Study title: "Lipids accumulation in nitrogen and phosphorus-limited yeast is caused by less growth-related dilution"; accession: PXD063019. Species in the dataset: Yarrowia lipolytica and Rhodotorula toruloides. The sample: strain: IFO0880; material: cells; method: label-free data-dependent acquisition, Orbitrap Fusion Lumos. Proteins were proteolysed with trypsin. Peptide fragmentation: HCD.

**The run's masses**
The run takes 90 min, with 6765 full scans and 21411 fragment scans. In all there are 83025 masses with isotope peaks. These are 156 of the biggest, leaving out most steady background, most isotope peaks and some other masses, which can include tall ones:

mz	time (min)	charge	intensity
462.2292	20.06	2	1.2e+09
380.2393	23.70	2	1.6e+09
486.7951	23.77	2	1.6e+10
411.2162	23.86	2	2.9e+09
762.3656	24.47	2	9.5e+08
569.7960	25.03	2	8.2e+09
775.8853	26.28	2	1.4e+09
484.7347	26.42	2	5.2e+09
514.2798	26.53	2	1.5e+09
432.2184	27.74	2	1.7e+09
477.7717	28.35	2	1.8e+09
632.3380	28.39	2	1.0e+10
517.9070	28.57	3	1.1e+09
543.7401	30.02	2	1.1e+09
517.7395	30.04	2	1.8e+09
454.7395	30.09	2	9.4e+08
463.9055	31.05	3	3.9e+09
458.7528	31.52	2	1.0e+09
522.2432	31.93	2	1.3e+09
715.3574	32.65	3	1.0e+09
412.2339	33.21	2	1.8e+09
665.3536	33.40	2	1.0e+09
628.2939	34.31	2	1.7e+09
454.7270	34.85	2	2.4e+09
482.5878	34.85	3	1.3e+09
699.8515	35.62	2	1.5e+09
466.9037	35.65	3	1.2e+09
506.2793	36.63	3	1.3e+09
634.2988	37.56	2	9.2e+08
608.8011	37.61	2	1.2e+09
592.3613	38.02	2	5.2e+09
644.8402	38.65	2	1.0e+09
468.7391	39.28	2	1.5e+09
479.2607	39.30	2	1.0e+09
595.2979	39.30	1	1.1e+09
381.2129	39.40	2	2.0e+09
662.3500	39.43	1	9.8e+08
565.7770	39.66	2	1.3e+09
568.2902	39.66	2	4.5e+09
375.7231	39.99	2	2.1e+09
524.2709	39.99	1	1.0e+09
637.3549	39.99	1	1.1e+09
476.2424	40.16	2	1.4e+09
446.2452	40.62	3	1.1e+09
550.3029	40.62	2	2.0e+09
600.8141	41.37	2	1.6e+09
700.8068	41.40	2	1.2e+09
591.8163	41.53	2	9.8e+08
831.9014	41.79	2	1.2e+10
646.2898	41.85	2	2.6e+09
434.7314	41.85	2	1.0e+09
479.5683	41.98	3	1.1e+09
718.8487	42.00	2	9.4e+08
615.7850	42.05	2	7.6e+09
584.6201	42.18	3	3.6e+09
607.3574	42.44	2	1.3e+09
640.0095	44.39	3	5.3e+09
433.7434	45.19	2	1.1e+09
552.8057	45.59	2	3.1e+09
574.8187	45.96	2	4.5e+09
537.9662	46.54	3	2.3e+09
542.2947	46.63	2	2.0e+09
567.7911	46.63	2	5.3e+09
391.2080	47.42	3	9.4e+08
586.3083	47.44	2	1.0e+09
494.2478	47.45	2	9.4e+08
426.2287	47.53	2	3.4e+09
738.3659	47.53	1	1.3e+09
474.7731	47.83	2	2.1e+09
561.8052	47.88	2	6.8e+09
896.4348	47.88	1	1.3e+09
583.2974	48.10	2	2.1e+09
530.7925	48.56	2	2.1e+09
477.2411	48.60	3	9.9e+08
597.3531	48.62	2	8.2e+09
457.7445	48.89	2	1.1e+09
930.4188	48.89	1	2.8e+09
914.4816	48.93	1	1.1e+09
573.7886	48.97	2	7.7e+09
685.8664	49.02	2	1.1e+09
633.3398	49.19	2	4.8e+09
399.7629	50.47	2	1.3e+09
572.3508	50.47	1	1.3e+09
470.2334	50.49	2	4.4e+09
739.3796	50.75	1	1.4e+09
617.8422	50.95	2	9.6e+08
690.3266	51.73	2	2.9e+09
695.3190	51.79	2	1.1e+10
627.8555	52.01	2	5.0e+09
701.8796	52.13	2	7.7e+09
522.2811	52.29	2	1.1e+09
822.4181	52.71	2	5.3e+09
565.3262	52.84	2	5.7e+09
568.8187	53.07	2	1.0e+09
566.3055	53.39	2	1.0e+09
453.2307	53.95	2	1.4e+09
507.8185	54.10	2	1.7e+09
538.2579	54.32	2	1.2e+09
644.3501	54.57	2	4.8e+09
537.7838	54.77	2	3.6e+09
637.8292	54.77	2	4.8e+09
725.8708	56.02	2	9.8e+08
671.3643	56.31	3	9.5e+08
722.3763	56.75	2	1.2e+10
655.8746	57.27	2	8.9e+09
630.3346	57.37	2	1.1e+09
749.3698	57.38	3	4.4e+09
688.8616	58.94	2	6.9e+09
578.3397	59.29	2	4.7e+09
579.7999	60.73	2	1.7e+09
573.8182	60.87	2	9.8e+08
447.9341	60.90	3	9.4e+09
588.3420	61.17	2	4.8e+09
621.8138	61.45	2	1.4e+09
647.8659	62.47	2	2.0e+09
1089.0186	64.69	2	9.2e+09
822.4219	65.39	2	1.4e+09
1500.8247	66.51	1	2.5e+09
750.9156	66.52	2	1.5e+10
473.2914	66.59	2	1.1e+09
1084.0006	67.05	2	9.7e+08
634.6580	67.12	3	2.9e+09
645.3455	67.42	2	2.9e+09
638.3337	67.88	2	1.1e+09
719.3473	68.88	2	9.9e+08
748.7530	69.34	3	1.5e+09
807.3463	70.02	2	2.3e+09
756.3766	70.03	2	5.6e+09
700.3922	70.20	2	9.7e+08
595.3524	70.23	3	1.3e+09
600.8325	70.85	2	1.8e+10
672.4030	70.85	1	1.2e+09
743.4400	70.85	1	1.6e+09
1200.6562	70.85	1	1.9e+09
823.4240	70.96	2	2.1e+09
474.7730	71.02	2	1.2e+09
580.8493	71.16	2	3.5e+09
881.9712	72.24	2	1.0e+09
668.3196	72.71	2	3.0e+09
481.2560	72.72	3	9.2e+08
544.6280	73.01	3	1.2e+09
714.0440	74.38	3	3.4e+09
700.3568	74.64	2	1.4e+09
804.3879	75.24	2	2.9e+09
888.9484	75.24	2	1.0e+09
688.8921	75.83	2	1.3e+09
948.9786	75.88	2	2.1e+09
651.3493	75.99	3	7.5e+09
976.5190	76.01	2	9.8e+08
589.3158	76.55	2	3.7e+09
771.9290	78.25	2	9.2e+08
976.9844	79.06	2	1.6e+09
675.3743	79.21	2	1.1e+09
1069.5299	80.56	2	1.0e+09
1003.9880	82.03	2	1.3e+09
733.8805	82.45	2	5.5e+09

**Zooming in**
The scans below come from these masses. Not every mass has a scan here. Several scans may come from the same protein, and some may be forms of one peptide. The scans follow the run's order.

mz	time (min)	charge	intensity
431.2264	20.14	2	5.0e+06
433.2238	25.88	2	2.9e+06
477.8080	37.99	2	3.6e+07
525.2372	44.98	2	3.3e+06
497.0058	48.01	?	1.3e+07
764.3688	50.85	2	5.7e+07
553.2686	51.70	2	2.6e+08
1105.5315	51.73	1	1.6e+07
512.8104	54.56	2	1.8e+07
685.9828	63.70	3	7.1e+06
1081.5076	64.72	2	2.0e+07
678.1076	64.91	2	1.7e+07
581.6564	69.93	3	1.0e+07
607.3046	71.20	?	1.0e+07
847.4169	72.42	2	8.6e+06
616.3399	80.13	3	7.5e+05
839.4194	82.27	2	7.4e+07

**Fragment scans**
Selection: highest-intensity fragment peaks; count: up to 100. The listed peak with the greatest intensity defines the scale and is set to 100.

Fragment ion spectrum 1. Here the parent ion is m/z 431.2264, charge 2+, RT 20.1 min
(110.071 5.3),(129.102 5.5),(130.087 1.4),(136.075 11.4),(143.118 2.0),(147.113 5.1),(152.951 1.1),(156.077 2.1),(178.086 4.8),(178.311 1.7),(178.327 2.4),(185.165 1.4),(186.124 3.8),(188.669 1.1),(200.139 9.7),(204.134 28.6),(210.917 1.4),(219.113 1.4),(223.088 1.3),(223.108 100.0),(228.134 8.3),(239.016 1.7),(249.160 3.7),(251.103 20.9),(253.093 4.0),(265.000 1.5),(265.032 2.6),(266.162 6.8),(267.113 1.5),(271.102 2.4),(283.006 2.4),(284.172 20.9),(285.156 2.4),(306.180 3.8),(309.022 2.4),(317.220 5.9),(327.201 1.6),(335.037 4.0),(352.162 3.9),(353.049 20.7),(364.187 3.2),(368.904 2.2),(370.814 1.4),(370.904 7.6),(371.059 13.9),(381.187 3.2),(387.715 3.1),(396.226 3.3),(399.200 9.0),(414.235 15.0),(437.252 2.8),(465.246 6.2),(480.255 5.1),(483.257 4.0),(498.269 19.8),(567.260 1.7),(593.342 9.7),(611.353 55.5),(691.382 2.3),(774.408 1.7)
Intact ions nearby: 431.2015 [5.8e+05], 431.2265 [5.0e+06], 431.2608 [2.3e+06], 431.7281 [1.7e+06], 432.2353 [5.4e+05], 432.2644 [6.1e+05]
Call: SYLVDHK (firm, 99%)
Protein: Ubiquitin-activating enzyme E1 1 (FGENESH: predicted gene_2.686, A0A0K3CEN8)
Peaks accounted for: imm(H) = 110.071; y1-H2O = 129.102; y1-NH3 = 130.087; imm(Y) = 136.075; y1 = 147.113; a2 = 223.108; b2 = 251.103; internal-DH = 253.093; y2-H2O = 266.162; y2 = 284.172; y5 2+ = 306.180; internal-VDH = 352.162; b3 = 364.187; y3-H2O = 381.187; y6 2+ = 387.715; y3 = 399.200; internal-LVDH = 465.246; y4-H2O = 480.255; y4 = 498.269; y5-H2O = 593.342; y5 = 611.353; y6 = 774.408

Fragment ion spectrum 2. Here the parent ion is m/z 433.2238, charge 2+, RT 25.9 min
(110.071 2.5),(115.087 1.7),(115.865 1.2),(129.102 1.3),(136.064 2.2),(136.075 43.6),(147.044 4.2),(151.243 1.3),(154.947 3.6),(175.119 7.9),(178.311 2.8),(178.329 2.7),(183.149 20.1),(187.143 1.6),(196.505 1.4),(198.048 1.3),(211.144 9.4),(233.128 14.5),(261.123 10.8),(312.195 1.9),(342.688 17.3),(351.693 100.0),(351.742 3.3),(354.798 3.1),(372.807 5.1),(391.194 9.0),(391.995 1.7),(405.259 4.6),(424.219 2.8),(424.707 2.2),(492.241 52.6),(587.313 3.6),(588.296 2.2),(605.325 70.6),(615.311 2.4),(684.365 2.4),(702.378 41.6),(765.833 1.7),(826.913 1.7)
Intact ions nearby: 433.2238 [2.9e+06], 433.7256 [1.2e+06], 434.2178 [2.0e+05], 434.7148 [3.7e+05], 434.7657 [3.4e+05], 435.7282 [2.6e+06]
Call: YPLTSER (good, 90%)
Protein: xanthine dehydrogenase (FGENESH: predicted gene_8.236, A0A0K3CJ49)
Peaks accounted for: imm(Y) = 136.075; y1 = 175.119; internal-PL-CO = 183.149; internal-PL = 211.144; a2 = 233.128; b2 = 261.123; y6-H2O 2+ = 342.688; y6 2+ = 351.693; y3 = 391.194; prec-H2O 2+ = 424.219; prec-NH3 2+ = 424.707; y4 = 492.241; y5-H2O = 587.313; y5-NH3 = 588.296; y5 = 605.325; y6-H2O = 684.365; y6 = 702.378

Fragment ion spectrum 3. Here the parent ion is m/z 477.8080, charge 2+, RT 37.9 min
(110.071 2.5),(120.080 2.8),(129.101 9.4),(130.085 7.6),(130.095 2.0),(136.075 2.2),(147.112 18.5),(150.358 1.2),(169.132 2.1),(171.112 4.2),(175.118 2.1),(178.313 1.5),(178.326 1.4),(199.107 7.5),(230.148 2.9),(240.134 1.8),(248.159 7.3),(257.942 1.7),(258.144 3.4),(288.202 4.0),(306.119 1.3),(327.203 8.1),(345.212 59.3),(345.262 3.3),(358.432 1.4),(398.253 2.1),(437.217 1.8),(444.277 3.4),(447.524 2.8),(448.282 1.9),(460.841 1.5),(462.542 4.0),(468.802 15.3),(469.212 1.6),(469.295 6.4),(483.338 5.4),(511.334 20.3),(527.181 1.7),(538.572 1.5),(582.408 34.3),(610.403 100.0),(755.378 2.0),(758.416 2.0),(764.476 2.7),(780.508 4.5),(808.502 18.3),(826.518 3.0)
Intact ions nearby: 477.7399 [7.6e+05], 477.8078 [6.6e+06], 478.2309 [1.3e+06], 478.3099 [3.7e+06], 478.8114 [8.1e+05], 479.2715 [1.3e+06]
Call: RGLALVPTK (firm, 99%)
Protein: xanthine dehydrogenase (FGENESH: predicted gene_8.236, A0A0K3CJ49)
Peaks accounted for: y1-H2O = 129.101; y1-NH3 = 130.085; y1 = 147.112; internal-GL = 171.112; internal-PT = 199.107; y2-H2O = 230.148; y2 = 248.159; y3-H2O = 327.203; y3 = 345.212; b4 = 398.253; y4 = 444.277; prec-H2O 2+ = 468.802; prec-NH3 2+ = 469.295; a5 = 483.338; b5 = 511.334; a6 = 582.408; b6 = 610.403; a8 = 780.508; b8 = 808.502

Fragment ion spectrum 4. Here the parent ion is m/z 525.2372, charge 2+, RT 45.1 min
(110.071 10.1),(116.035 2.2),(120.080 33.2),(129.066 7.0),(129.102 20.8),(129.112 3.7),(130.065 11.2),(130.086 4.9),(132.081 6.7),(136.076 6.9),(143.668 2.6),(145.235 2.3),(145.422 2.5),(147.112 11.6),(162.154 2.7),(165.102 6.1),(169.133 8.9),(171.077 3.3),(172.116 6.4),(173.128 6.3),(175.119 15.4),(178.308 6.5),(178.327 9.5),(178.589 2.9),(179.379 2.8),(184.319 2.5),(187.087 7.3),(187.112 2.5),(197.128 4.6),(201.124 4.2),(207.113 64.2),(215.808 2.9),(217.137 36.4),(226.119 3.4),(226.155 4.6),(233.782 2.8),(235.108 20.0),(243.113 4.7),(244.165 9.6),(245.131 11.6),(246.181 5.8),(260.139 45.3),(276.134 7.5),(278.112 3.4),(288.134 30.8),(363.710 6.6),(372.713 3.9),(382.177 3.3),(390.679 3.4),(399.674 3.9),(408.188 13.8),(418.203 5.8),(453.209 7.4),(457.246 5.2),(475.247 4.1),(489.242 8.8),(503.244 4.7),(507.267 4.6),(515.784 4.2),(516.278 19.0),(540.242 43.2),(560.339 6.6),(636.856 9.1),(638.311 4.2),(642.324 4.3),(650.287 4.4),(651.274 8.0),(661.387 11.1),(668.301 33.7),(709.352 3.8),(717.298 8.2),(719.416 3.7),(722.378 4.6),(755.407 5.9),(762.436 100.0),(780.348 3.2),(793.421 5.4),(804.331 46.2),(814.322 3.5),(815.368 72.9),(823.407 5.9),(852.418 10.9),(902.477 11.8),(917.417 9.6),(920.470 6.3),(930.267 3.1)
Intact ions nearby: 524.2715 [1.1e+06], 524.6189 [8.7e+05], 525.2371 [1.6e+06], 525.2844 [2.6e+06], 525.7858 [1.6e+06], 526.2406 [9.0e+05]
Call: SFFQSYDR (fair, 80%); or none of these (speculative, 20%)
Protein: xanthine dehydrogenase (FGENESH: predicted gene_8.236, A0A0K3CJ49), if the peptide is right
Peaks accounted for: imm(F) = 120.080; imm(Y) = 136.076; y1 = 175.119; a2 = 207.113; b2 = 235.108; b3 = 382.177; y6-NH3 2+ = 399.674; y6 2+ = 408.188; y3 = 453.209; y4 = 540.242; y5-H2O = 650.287; y5-NH3 = 651.274; y5 = 668.301; y6 = 815.368

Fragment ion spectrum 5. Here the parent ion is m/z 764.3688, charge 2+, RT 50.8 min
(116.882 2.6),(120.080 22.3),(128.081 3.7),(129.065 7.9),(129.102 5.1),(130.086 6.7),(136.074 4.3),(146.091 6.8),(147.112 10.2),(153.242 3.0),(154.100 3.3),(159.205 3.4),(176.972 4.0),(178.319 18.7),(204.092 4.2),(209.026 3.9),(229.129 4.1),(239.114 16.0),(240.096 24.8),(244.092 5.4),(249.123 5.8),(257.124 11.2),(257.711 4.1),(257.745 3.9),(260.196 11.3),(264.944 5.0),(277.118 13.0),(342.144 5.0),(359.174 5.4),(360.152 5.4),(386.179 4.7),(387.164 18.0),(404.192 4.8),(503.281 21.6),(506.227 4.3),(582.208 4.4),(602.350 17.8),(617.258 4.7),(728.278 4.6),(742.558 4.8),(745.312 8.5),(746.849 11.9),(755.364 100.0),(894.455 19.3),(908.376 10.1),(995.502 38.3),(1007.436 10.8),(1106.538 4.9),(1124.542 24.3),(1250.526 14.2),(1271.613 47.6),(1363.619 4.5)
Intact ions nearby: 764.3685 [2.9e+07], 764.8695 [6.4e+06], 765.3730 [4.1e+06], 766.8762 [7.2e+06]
Call: QQFETEYVNEIK (firm, 99%)
Protein: Ubiquitin-activating enzyme E1 1 (FGENESH: predicted gene_2.686, A0A0K3CEN8)
Peaks accounted for: imm(F) = 120.080; y1-H2O = 129.102; y1-NH3 = 130.086; imm(Y) = 136.074; y1 = 147.112; a2 = 229.129; b2-H2O = 239.114; b2-NH3 = 240.096; internal-NE = 244.092; internal-FE-CO = 249.123; b2 = 257.124; y2 = 260.196; internal-FE = 277.118; b3-H2O = 386.179; b3-NH3 = 387.164; b3 = 404.192; y4 = 503.281; internal-QFET = 506.227; y5 = 602.350; b5-NH3 = 617.258; b6-H2O = 745.312; prec-H2O 2+ = 755.364; y7 = 894.455; b7-H2O = 908.376; y8 = 995.502; b8-H2O = 1007.436; y9-H2O = 1106.538; y9 = 1124.542; b10-H2O = 1250.526; y10 = 1271.613; b11-H2O = 1363.619

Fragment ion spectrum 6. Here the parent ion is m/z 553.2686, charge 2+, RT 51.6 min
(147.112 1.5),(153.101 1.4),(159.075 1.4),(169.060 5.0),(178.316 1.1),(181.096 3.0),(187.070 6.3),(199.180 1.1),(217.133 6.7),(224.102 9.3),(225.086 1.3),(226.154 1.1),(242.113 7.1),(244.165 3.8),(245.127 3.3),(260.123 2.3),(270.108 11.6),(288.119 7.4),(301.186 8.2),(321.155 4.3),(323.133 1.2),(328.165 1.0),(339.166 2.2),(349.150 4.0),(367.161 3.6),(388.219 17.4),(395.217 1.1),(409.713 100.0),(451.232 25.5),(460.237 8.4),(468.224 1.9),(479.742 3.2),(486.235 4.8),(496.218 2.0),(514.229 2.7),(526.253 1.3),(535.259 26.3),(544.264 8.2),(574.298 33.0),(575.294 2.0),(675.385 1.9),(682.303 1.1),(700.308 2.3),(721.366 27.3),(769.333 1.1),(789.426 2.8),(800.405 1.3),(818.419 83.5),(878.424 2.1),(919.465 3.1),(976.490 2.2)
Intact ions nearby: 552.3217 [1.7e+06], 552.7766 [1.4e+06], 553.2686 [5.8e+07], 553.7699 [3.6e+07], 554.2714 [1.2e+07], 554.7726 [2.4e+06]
Call: EGTPFWSGPK (firm, 99%)
Protein: Ubiquitin-activating enzyme E1 1 (FGENESH: predicted gene_2.686, A0A0K3CEN8)
Peaks accounted for: y1 = 147.112; a2 = 159.075; b2-H2O = 169.060; b2 = 187.070; internal-PF-CO = 217.133; internal-SGP-H2O = 224.102; y2-H2O = 226.154; internal-SGP = 242.113; y2 = 244.165; internal-PF = 245.127; a3 = 260.123; b3-H2O = 270.108; b3 = 288.119; y3 = 301.186; b4-H2O = 367.161; y4 = 388.219; y7 2+ = 409.713; y8-H2O 2+ = 451.232; y8 2+ = 460.237; y9-H2O 2+ = 479.742; b5-H2O = 514.229; prec-H2O 2+ = 544.264; y5 = 574.298; b6-H2O = 700.308; y6 = 721.366; y7-H2O = 800.405; y7 = 818.419; y8 = 919.465; y9 = 976.490

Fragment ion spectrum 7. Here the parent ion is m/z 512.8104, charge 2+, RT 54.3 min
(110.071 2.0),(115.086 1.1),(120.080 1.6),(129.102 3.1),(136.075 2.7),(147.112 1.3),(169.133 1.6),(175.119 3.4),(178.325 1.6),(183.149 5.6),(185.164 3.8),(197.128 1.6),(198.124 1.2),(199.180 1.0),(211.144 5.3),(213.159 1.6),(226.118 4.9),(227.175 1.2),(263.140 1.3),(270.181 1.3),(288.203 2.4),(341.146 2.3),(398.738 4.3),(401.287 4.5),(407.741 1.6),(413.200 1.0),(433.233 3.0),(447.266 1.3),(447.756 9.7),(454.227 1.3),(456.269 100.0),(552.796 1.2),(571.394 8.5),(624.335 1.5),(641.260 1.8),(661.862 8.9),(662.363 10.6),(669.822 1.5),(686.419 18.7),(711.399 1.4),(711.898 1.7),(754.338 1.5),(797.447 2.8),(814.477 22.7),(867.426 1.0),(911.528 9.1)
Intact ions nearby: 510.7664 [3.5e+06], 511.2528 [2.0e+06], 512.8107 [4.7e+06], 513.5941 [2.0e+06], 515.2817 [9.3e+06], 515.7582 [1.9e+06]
Call: LPQDGIILR (firm, 99%)
Protein: xanthine dehydrogenase (FGENESH: predicted gene_8.236, A0A0K3CJ49)
Peaks accounted for: y1 = 175.119; a2 = 183.149; internal-PQ-CO = 198.124; internal-II-CO = 199.180; b2 = 211.144; internal-PQ = 226.118; internal-II = 227.175; y2 = 288.203; internal-PQD = 341.146; y7-H2O 2+ = 398.738; y3 = 401.287; y7 2+ = 407.741; y8-H2O 2+ = 447.266; y8-NH3 2+ = 447.756; b4 = 454.227; y8 2+ = 456.269; y5 = 571.394; b6 = 624.335; y6 = 686.419; y7-NH3 = 797.447; y7 = 814.477; y8 = 911.528

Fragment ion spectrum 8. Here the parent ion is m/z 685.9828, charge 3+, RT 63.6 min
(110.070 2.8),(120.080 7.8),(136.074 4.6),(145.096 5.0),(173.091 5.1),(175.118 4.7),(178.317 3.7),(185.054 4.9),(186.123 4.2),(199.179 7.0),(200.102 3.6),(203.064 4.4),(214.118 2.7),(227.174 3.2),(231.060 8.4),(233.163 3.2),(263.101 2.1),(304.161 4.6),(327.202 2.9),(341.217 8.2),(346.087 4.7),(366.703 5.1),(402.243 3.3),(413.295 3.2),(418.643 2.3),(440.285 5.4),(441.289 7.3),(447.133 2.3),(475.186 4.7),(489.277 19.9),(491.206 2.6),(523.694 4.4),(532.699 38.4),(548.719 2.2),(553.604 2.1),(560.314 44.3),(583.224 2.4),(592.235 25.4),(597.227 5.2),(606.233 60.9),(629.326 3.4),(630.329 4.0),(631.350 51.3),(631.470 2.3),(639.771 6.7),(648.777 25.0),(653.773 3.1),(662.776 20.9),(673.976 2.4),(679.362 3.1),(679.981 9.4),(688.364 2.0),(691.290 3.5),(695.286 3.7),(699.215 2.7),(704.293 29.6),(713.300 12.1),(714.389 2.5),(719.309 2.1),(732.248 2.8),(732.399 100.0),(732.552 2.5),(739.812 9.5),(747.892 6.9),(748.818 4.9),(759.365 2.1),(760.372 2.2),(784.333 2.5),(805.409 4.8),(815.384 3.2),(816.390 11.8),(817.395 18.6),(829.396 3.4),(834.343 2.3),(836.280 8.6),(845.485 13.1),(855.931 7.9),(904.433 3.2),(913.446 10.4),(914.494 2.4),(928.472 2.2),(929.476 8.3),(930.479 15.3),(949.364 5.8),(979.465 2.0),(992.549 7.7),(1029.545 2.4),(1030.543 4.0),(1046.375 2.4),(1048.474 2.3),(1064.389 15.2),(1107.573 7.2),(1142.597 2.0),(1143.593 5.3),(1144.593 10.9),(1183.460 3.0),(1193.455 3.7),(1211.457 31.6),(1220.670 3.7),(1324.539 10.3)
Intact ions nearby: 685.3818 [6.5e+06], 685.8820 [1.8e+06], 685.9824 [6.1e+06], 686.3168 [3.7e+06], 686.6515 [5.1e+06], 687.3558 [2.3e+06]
Call: DDDTN[+0.9840]HHIDFITAASNLR (firm, 99%)
Protein: Ubiquitin-activating enzyme E1 1 (FGENESH: predicted gene_2.686, A0A0K3CEN8)
Peaks accounted for: imm(H) = 110.070; imm(F) = 120.080; internal-TA-CO = 145.096; internal-TA = 173.091; y1 = 175.118; a2 = 203.064; b2 = 231.060; internal-DF = 263.101; b3 = 346.087; y7 2+ = 366.703; y3 = 402.243; b7 2+ = 418.643; b4 = 447.133; b8 2+ = 475.186; y4 = 489.277; b9-H2O 2+ = 523.694; b9 2+ = 532.699; y5 = 560.314; b10-H2O 2+ = 597.227; b10 2+ = 606.233; y6 = 631.350; b11-H2O 2+ = 653.773; b11 2+ = 662.776; y12 2+ = 679.362; prec-H2O 3+ = 679.981; b6 = 699.215; b12-H2O 2+ = 704.293; b12 2+ = 713.300; y7-H2O = 714.389; y7 = 732.399; b13-H2O 2+ = 739.812; y13 2+ = 747.892; b13 2+ = 748.818; b14 2+ = 784.333; y14 2+ = 805.409; b7 = 836.280; y8 = 845.485; y15 2+ = 855.931; y16-H2O 2+ = 904.433; y16 2+ = 913.446; b8 = 949.364; y9 = 992.549; b9-H2O = 1046.375; b9 = 1064.389; y10 = 1107.573; a10 = 1183.460; b10-H2O = 1193.455; b10 = 1211.457; y11 = 1220.670; b11 = 1324.539

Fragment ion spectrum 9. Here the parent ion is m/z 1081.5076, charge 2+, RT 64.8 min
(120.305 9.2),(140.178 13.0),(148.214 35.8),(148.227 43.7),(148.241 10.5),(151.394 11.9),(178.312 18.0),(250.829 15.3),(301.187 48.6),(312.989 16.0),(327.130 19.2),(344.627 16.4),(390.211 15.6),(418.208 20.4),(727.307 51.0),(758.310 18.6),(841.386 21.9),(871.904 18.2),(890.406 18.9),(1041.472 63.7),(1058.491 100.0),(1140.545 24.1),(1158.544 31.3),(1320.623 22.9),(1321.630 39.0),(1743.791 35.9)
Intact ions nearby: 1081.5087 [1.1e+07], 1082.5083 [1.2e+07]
Call: none found

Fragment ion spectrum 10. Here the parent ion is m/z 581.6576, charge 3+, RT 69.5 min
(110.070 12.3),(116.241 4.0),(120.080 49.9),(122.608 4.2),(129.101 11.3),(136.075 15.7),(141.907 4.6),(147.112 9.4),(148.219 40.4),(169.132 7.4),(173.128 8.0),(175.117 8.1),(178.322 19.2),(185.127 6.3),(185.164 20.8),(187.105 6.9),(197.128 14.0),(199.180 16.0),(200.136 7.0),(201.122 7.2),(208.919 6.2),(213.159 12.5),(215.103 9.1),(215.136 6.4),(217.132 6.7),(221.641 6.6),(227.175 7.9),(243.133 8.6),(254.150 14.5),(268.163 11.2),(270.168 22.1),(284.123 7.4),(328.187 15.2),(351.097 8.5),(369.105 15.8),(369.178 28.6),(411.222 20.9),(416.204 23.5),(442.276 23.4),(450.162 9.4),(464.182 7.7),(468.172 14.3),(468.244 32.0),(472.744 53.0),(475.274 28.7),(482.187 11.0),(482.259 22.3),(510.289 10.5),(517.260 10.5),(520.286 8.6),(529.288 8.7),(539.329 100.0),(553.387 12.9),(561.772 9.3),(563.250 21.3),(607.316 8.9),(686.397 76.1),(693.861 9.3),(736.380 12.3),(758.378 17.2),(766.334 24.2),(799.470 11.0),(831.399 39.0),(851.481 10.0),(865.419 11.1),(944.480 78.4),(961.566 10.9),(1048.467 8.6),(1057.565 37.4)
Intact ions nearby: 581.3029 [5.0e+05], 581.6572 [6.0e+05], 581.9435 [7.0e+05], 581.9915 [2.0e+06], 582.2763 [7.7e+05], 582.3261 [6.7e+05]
Call: PYRPSTELIFPPGLR (good, 90%)
Protein: xanthine dehydrogenase (FGENESH: predicted gene_8.236, A0A0K3CJ49)
Peaks accounted for: imm(F) = 120.080; imm(Y) = 136.075; y1 = 175.117; internal-LI-CO = 199.180; internal-EL-CO = 215.136; y4 2+ = 221.641; internal-LI = 227.175; internal-EL = 243.133; internal-PGL = 268.163; y5 2+ = 270.168; b7 2+ = 416.204; y4 = 442.276; b8 2+ = 472.744; b9-H2O 2+ = 520.286; b9 2+ = 529.288; y5 = 539.329; y6 = 686.397; b7 = 831.399; b8 = 944.480; b9 = 1057.565

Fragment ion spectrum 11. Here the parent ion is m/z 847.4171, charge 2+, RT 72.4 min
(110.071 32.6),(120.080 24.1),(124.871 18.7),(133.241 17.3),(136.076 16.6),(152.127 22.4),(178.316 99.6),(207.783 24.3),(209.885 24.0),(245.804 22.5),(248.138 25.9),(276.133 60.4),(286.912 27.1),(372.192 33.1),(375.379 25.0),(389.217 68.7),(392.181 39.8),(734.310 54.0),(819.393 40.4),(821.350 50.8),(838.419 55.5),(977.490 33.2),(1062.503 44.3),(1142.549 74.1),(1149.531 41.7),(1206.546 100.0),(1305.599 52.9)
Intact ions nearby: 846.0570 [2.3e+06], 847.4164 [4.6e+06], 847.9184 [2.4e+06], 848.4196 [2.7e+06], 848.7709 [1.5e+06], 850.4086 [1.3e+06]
Call: QFLVGSGAIGC[+125.0477]EM[+15.9949]LK (good, 90%)
Protein: Ubiquitin-activating enzyme E1 1 (FGENESH: predicted gene_2.686, A0A0K3CEN8)
Peaks accounted for: imm(F) = 120.080; a2 = 248.138; b2 = 276.133; b3-NH3 = 372.192; b3 = 389.217; y6 = 821.350; y11-CH4SO = 1142.549; y10 = 1149.531; y11 = 1206.546

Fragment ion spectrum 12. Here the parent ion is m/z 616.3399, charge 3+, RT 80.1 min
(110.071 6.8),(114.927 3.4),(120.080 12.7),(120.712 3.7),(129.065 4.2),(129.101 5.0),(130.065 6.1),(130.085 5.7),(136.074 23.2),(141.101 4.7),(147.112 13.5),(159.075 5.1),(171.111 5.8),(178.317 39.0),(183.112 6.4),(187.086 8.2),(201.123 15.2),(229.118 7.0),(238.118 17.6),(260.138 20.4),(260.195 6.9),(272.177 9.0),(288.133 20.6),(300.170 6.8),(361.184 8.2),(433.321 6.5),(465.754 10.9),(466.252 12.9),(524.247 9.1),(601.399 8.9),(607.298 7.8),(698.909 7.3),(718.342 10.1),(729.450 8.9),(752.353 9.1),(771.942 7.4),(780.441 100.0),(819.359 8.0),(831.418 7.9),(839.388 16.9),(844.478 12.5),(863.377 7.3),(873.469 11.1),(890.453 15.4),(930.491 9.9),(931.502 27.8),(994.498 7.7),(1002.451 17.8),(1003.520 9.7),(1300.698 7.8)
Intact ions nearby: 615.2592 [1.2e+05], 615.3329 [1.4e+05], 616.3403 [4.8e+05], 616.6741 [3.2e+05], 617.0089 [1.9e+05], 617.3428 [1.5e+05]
Call: TWYRPVSLDQLVELK (firm, 99%)
Protein: xanthine dehydrogenase (FGENESH: predicted gene_8.236, A0A0K3CJ49)
Peaks accounted for: y1-H2O = 129.101; y1-NH3 = 130.085; imm(Y) = 136.074; y1 = 147.112; internal-SL-H2O = 183.112; internal-SL = 201.123; internal-LD = 229.118; a2 = 260.138; y2 = 260.195; b2 = 288.133; y5 = 601.399; b4 = 607.298; y12 2+ = 698.909; y6 = 729.450; y13-NH3 2+ = 771.942; y13 2+ = 780.441; y7 = 844.478; y14 2+ = 873.469; b7 = 890.453; b8 = 1003.520

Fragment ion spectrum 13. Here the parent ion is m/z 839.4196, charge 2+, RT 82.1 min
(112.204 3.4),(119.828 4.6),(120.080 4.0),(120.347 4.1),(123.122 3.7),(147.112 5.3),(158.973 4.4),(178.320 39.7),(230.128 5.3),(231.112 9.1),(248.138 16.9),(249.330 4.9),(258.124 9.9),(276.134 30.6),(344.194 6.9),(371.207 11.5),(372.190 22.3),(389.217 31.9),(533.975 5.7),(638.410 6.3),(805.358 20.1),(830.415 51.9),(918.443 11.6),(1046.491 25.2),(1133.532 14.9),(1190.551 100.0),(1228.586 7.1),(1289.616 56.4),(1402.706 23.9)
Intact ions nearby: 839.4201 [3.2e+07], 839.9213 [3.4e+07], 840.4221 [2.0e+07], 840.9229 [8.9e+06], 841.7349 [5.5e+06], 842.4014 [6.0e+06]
Compared with scan 11, this peptide measures about 16.00 Da lighter. The peaks in common include that scan's b2 and b3. Moved by the same mass: scan 11's y6 to 805.358, y10 to 1133.532, y11 to 1190.551.
Call: QFLVGSGAIGC[+125.0477]EMLK (firm, 99%)
Protein: Ubiquitin-activating enzyme E1 1 (FGENESH: predicted gene_2.686, A0A0K3CEN8)
Peaks accounted for: imm(F) = 120.080; y1 = 147.112; a2 = 248.138; b2-H2O = 258.124; b2 = 276.134; b3-H2O = 371.207; b3-NH3 = 372.190; b3 = 389.217; y6 = 805.358; prec-H2O 2+ = 830.415; y7 = 918.443; y9 = 1046.491; y10 = 1133.532; y11 = 1190.551; y12 = 1289.616; y13 = 1402.706

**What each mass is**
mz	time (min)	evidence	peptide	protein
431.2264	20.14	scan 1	SYLVDHK	Ubiquitin-activating enzyme E1 1 (A0A0K3CEN8)
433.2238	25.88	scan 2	YPLTSER	xanthine dehydrogenase (A0A0K3CJ49)
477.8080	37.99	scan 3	RGLALVPTK	xanthine dehydrogenase (A0A0K3CJ49)
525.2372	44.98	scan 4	SFFQSYDR (uncertain)	xanthine dehydrogenase (A0A0K3CJ49), if the peptide is right
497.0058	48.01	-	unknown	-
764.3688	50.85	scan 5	QQFETEYVNEIK	Ubiquitin-activating enzyme E1 1 (A0A0K3CEN8)
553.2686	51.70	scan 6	EGTPFWSGPK	Ubiquitin-activating enzyme E1 1 (A0A0K3CEN8)
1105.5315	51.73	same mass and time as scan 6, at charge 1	EGTPFWSGPK	Ubiquitin-activating enzyme E1 1 (A0A0K3CEN8)
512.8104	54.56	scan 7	LPQDGIILR	xanthine dehydrogenase (A0A0K3CJ49)
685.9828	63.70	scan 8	DDDTN[+0.9840]HHIDFITAASNLR	Ubiquitin-activating enzyme E1 1 (A0A0K3CEN8)
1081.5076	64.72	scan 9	unknown	-
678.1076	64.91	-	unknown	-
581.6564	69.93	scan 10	PYRPSTELIFPPGLR	xanthine dehydrogenase (A0A0K3CJ49)
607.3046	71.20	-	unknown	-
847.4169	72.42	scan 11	QFLVGSGAIGC[+125.0477]EM[+15.9949]LK	Ubiquitin-activating enzyme E1 1 (A0A0K3CEN8)
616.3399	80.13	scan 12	TWYRPVSLDQLVELK	xanthine dehydrogenase (A0A0K3CJ49)
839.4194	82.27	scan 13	QFLVGSGAIGC[+125.0477]EMLK	Ubiquitin-activating enzyme E1 1 (A0A0K3CEN8)

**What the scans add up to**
- Scans 1, 5, 6, 8, 11 and 13: 5 peptides of Ubiquitin-activating enzyme E1 1 (FGENESH: predicted gene_2.686, A0A0K3CEN8). These scans cover residues 434-448, 655-661, 674-685, 699-708 and 818-835 of its 1023 residues.
- Scans 2, 3, 7, 10 and 12: 5 peptides of xanthine dehydrogenase (FGENESH: predicted gene_8.236, A0A0K3CJ49). These scans cover residues 351-365, 383-397, 555-563, 1158-1166 and 1464-1470 of its 1500 residues. Scan 4 may belong here too.